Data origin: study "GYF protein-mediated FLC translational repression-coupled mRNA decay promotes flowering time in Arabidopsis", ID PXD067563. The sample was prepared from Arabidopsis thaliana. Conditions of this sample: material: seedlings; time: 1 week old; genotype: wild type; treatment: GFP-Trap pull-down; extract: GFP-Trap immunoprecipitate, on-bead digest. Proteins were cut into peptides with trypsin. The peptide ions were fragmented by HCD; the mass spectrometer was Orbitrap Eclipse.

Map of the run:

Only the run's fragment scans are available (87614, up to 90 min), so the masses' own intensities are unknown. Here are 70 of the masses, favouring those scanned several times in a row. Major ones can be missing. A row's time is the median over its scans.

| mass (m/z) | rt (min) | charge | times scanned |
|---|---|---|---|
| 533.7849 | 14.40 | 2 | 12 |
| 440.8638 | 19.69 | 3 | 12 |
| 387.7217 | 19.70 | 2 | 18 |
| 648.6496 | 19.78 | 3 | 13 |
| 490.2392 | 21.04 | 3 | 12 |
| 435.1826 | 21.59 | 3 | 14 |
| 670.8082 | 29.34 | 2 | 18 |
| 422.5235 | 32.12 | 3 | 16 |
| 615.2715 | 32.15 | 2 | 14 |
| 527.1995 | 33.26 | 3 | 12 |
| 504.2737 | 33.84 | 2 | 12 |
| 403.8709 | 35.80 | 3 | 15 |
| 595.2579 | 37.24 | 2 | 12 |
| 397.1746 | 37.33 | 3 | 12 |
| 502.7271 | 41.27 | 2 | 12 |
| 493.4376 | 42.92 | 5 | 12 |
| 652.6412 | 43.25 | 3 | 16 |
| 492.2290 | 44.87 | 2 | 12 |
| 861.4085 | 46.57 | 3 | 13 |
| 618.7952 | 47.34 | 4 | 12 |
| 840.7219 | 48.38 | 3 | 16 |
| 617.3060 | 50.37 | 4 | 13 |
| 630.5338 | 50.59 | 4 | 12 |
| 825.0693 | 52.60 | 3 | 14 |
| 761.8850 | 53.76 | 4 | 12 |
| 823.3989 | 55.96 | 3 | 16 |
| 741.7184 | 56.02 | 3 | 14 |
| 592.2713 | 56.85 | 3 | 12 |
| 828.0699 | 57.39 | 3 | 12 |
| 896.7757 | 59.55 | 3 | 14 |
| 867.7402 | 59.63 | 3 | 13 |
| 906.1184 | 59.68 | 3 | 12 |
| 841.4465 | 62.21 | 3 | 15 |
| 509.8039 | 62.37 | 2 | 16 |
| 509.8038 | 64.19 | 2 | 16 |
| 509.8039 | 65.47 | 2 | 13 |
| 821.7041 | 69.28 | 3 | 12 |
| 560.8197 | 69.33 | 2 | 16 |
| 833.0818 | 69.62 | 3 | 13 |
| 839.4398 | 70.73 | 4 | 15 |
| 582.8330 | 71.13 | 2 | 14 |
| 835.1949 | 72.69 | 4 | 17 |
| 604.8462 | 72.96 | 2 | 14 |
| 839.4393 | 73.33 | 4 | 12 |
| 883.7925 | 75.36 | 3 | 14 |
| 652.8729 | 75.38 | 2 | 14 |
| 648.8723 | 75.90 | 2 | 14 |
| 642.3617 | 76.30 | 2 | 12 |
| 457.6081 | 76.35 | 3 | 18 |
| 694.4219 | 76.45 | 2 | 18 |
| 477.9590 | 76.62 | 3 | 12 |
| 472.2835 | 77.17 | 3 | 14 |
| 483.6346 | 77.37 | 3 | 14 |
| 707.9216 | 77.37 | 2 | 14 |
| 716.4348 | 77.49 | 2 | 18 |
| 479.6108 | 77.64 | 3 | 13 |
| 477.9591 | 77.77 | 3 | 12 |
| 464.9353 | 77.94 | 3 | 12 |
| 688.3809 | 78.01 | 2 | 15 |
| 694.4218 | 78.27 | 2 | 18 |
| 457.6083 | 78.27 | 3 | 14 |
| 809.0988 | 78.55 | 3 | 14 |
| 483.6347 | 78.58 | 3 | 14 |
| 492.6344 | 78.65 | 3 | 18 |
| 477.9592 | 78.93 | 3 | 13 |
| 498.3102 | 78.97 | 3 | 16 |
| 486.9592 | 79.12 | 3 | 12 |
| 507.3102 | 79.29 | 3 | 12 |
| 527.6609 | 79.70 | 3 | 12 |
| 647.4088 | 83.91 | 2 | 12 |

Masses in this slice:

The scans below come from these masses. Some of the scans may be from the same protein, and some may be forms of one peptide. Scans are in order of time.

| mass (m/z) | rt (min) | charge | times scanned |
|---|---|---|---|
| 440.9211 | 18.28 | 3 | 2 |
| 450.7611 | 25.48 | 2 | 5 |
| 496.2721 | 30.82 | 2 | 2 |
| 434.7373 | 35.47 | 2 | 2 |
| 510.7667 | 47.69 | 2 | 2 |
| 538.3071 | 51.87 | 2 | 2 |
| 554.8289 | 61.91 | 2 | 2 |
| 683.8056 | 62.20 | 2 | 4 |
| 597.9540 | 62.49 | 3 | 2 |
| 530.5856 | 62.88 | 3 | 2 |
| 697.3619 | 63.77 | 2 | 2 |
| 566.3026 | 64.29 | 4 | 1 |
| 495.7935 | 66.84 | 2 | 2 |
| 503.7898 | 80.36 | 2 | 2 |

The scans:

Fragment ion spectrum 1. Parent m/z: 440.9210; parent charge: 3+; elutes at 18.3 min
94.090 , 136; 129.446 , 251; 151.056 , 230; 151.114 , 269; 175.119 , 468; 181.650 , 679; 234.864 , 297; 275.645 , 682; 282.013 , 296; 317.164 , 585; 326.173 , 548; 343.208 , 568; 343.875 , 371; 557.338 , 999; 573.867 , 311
Match: RHQQTITIPAR
Chance of being right: 0.90
Lower-ranked matches: none in contention
Peak annotations: y1 = 175.12; y3 = 343.21; y5 = 557.34; b4++ = 275.65; b5++ = 326.17; b5-H2O++ = 317.16

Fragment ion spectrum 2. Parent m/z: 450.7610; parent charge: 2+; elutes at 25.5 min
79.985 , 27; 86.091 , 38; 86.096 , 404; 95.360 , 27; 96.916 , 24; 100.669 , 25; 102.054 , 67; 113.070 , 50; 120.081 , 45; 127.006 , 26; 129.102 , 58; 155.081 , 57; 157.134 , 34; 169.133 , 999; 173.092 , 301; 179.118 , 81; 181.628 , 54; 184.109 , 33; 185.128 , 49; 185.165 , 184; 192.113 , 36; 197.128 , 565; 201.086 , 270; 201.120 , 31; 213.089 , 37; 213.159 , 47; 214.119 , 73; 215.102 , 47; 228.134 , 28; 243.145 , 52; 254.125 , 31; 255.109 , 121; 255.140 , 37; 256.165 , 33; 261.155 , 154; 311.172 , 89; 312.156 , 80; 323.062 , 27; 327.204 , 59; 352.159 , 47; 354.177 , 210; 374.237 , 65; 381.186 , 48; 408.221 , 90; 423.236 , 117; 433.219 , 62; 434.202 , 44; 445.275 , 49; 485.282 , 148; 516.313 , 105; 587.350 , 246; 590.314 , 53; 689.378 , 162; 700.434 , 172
Match: AEIAAALNK
Chance of being right: 0.99
Lower-ranked matches: none in contention
Peak annotations: y2 = 261.16; y3 = 374.24; y4 = 445.28; y5 = 516.31; y6 = 587.35; y7 = 700.43; b2 = 201.09; y1-H2O = 129.10; y2-H2O = 243.15; a2 = 173.09; internal AAA = 214.12; internal IAA = 256.17; internal IAAA = 327.20; Imm-L/I = 86.10; Imm-E = 102.05

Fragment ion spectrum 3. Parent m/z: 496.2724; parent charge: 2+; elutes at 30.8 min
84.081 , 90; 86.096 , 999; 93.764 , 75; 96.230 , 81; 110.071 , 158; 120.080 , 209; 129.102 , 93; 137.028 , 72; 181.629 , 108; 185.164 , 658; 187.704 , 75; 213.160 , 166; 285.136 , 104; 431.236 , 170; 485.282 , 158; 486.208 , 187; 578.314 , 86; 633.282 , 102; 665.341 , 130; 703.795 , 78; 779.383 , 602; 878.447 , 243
Match: IVNSFHFK
Chance of being right: 0.99
Lower-ranked matches: none in contention
Peak annotations: y3 = 431.24; y4 = 578.31; y5 = 665.34; y6 = 779.38; y7 = 878.45; b2 = 213.16; y1-H2O = 129.10; a2 = 185.16; internal FH = 285.14; internal NSFH = 486.21; Imm-K-NH3 = 84.08; Imm-L/I = 86.10; Imm-H = 110.07; Imm-F = 120.08

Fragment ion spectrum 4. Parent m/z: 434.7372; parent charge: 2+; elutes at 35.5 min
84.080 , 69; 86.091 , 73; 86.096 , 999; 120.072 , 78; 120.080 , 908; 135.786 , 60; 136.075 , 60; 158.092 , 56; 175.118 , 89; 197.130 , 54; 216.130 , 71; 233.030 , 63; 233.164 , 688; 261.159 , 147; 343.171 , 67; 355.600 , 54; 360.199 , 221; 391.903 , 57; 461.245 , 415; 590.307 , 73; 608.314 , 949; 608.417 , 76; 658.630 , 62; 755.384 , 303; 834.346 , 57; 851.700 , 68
Match: IFFTGGAR
Chance of being right: 0.99
Lower-ranked matches: none in contention
Peak annotations: y1 = 175.12; y4 = 360.20; y5 = 461.25; y6 = 608.31; y7 = 755.38; b2 = 261.16; y1-NH3 = 158.09; y4-NH3 = 343.17; y6-H2O = 590.31; a2 = 233.16; Imm-L/I = 86.10; Imm-F = 120.08

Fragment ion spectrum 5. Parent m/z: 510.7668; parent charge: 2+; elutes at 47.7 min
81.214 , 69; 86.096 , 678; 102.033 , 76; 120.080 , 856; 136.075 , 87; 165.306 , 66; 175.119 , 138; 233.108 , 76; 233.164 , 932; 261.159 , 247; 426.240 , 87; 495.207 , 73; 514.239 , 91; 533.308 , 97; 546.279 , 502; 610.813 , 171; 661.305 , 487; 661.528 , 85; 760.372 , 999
Match: FIVDGQWR
Chance of being right: 0.99
Lower-ranked matches: none in contention
Peak annotations: y1 = 175.12; y4 = 546.28; y5 = 661.31; y6 = 760.37; b2 = 261.16; a2 = 233.16; Imm-L/I = 86.10; Imm-F = 120.08

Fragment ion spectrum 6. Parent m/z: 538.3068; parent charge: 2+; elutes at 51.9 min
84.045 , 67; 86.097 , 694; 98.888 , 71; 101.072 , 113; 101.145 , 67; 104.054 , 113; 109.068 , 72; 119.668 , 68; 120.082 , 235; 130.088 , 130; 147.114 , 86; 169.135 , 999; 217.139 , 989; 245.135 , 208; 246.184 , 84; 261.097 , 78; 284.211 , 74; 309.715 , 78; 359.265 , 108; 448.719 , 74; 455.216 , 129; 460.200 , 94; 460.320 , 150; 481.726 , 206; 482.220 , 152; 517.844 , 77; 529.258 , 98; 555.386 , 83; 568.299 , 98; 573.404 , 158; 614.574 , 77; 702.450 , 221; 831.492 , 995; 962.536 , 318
Match: LMEELTLVK
Chance of being right: 0.99
Lower-ranked matches: none in contention
Peak annotations: y1 = 147.11; y2 = 246.18; y3 = 359.27; y4 = 460.32; y5 = 573.40; y6 = 702.45; y7 = 831.49; y8 = 962.54; b2 = 245.14; y1-NH3 = 130.09; a2 = 217.14; Imm-E-H2O = 84.05; Imm-L/I = 86.10; Imm-M = 104.05

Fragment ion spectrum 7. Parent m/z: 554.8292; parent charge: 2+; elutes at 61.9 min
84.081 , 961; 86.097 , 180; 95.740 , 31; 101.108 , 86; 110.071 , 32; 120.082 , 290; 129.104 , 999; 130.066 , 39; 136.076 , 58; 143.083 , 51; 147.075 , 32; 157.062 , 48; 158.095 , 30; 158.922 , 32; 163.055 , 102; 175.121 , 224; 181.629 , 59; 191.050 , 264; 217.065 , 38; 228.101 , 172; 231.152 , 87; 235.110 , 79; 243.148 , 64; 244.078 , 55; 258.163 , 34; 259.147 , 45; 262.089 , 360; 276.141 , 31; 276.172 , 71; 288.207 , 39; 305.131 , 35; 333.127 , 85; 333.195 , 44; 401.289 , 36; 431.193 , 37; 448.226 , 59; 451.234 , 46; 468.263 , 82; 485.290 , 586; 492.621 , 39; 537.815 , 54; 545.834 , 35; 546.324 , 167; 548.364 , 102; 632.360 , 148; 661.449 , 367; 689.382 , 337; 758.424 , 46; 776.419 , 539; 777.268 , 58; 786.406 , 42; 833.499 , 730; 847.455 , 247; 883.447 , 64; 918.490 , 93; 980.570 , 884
Match: KFGDLFLLR
Chance of being right: 0.99
Lower-ranked matches: none in contention
Peak annotations: y1 = 175.12; y2 = 288.21; y3 = 401.29; y4 = 548.36; y5 = 661.45; y7 = 833.50; y8 = 980.57; b2 = 276.17; b3 = 333.20; b4 = 448.23; y1-NH3 = 158.10; b2-H2O = 258.16; b2-NH3 = 259.15; b4-NH3 = 431.19; a1 = 101.11; p-H2O++ = 545.83; p-NH3++ = 546.32; Imm-K-NH3 = 84.08; Imm-L/I = 86.10; Imm-F = 120.08

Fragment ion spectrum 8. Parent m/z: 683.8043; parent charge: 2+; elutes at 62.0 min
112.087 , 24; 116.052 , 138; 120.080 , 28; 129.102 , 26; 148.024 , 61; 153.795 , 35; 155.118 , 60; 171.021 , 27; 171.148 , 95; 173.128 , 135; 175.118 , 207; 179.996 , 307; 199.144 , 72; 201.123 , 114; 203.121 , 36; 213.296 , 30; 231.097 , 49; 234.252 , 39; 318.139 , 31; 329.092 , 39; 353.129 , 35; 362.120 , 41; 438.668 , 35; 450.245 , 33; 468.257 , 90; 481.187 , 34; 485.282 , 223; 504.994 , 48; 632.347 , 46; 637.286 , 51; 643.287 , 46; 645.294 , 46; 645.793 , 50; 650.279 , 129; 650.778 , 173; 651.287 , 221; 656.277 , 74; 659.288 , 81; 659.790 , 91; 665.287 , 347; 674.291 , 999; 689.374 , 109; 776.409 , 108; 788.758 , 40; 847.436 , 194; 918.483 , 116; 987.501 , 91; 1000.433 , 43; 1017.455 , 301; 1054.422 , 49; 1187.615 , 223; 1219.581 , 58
Match: unidentified

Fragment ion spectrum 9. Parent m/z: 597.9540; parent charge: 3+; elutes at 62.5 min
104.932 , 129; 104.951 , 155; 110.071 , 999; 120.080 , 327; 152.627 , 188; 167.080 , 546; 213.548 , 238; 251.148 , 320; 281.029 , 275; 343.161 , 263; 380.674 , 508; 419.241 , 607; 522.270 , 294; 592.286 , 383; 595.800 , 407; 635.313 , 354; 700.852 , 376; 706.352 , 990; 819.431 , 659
Match: QMDQVFSHLATDFPR
Chance of being right: 0.90
Lower-ranked matches: none in contention
Peak annotations: y3 = 419.24; y5 = 635.31; y6 = 706.35; y7 = 819.43; y9++ = 522.27; y10++ = 595.80; y12-NH3++ = 700.85; p-NH3+++ = 592.29; internal HL = 251.15; internal DQV = 343.16; Imm-H = 110.07; Imm-F = 120.08

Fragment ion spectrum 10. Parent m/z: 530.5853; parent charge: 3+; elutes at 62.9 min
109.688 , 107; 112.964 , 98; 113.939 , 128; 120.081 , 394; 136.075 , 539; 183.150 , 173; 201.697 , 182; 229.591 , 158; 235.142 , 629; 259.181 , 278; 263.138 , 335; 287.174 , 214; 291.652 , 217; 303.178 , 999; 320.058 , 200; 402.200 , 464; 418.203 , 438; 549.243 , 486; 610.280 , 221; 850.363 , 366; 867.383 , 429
Match: VYYSPLGNFMDQR
Chance of being right: 0.99
Lower-ranked matches: none in contention
Peak annotations: y2 = 303.18; y3 = 418.20; y4 = 549.24; y7 = 867.38; b2 = 263.14; b5 = 610.28; a2 = 235.14; Imm-F = 120.08; Imm-Y = 136.08

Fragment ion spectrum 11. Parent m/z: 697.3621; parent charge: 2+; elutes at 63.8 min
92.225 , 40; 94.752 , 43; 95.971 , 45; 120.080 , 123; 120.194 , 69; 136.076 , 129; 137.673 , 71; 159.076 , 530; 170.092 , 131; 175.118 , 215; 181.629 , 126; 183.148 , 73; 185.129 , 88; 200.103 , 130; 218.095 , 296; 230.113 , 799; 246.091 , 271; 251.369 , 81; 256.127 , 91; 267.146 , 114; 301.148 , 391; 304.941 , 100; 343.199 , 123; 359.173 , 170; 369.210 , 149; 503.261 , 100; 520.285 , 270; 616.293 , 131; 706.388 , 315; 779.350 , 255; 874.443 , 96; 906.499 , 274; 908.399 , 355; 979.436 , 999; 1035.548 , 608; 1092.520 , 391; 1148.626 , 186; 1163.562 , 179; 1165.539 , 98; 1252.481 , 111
Match: NMIESLSVPTFR
Chance of being right: 0.99
Lower-ranked matches: none in contention
Peak annotations: y1 = 175.12; y4 = 520.29; y6 = 706.39; y8 = 906.50; y9 = 1035.55; y10 = 1148.63; b2 = 246.09; b3 = 359.17; y4-NH3 = 503.26; a2 = 218.10; Imm-F = 120.08

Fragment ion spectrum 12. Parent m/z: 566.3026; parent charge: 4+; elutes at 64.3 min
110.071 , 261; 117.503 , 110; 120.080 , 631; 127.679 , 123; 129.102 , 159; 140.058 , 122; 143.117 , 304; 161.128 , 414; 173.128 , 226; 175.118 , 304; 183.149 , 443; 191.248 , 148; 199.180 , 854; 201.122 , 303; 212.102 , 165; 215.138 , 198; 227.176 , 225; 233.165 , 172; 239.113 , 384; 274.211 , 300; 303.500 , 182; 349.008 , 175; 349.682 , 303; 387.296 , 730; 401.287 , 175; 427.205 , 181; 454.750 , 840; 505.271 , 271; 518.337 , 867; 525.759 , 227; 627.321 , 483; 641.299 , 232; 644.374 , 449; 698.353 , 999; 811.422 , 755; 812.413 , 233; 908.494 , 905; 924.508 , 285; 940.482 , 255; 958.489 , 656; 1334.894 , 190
Match: LFDHQLGLESLTPIASIHDR
Chance of being right: 0.90
Lower-ranked matches: none in contention
Peak annotations: y1 = 175.12; y3 = 427.21; y5 = 627.32; y6 = 698.35; y6++ = 349.68; y8 = 908.49; y8++ = 454.75; y8+++ = 303.50; y9++ = 505.27; b5 = 641.30; b7 = 811.42; b8 = 924.51; a2 = 233.17; internal SL-CO = 173.13; internal SL = 201.12; internal LT = 215.14; Imm-H = 110.07; Imm-F = 120.08

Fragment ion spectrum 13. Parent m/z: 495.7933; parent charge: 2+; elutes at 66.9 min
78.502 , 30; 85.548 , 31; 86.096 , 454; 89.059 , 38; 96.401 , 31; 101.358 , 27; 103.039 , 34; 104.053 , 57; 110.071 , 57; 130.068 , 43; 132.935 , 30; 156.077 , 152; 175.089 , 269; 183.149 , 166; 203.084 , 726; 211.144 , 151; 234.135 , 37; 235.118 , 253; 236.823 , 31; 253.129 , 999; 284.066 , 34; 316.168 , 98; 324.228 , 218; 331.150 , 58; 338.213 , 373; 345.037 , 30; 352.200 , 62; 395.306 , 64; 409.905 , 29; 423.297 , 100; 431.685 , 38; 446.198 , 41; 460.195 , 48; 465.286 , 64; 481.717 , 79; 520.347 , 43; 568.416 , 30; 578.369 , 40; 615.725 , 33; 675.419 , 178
Match: MAIPLLVPH
Chance of being right: 0.99
Lower-ranked matches: none in contention
Peak annotations: y1 = 156.08; y2 = 253.13; y3 = 352.20; y4 = 465.29; y5 = 578.37; y6 = 675.42; y6++ = 338.21; b2 = 203.08; b3 = 316.17; y2-H2O = 235.12; a2 = 175.09; internal IP-CO = 183.15; internal IP = 211.14; internal IPL = 324.23; internal PLLV = 423.30; internal PLLVP = 520.35; Imm-L/I = 86.10; Imm-M = 104.05; Imm-H = 110.07

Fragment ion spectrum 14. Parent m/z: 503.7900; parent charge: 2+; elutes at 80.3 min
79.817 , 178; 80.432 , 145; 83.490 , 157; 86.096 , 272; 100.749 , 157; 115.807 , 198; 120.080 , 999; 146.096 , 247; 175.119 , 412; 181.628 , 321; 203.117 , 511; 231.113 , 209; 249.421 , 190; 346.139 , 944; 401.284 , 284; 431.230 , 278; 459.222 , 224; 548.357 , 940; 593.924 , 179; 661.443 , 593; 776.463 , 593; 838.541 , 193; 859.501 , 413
Compared with scan 7, this peptide measures about 102.08 Da lighter. The peaks in common include that scan's y1, y3, y4 and y5. Shifted by that mass: that scan's b3 to 231.11 (b2 here), b4 to 346.14 (b3 here).
Match: (+26)-FGDLFLLR
Chance of being right: 0.55
Lower-ranked matches: none in contention
Peak annotations: y1 = 175.12; y3 = 401.28; y4 = 548.36; y5 = 661.44; y6 = 776.46; b2 = 231.11; b3 = 346.14; b4 = 459.22; a1 = 146.10; a2 = 203.12; a4 = 431.23; Imm-L/I = 86.10; Imm-F = 120.08

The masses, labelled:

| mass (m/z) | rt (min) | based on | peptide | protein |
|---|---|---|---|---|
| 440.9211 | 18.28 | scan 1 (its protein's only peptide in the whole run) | RHQQTITIPAR | C3 of Bos taurus, a contaminant (rests on one peptide) |
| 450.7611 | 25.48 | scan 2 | AEIAAALNK | PDE334 |
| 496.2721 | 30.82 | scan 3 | IVNSFHFK | ALDH3I1 |
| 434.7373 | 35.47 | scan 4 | IFFTGGAR | ALDH3I1 |
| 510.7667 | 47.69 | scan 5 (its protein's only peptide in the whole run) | FIVDGQWR | KINB2 (rests on one peptide) |
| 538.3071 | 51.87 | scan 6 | LMEELTLVK | UGT73B1 |
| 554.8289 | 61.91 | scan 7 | KFGDLFLLR | CYP73A5 |
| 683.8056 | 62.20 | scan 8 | unlabelled | - |
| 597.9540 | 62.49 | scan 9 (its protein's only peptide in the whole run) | QMDQVFSHLATDFPR | GRXS17 (rests on one peptide) |
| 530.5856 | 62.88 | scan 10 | VYYSPLGNFMDQR | PDE334 |
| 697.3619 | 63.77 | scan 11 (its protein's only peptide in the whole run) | NMIESLSVPTFR | LTA2 (rests on one peptide) |
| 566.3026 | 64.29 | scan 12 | LFDHQLGLESLTPIASIHDR | SQD1 |
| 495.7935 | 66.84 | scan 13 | MAIPLLVPH | CYP73A5 |
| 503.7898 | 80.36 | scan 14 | (+26)-FGDLFLLR (uncertain) | CYP73A5, if the peptide is right |

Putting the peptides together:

- Scans 2 and 10: 2 peptides of AT4g32260/F10M6_100 (PDE334, Q42139). These scans cover residues 105-117 and 151-159 of its 219 residues.
- Scans 3 and 4: 2 peptides of Aldehyde dehydrogenase family 3 member I1, chloroplastic (ALDH3I1, Q8W033). These scans cover residues 255-262 and 357-364 of its 550 residues.
- Scans 7 and 13: 2 peptides of Trans-cinnamate 4-monooxygenase (CYP73A5, P92994). These scans cover residues 64-72 and 369-377 of its 505 residues. Scan 14 may belong here too.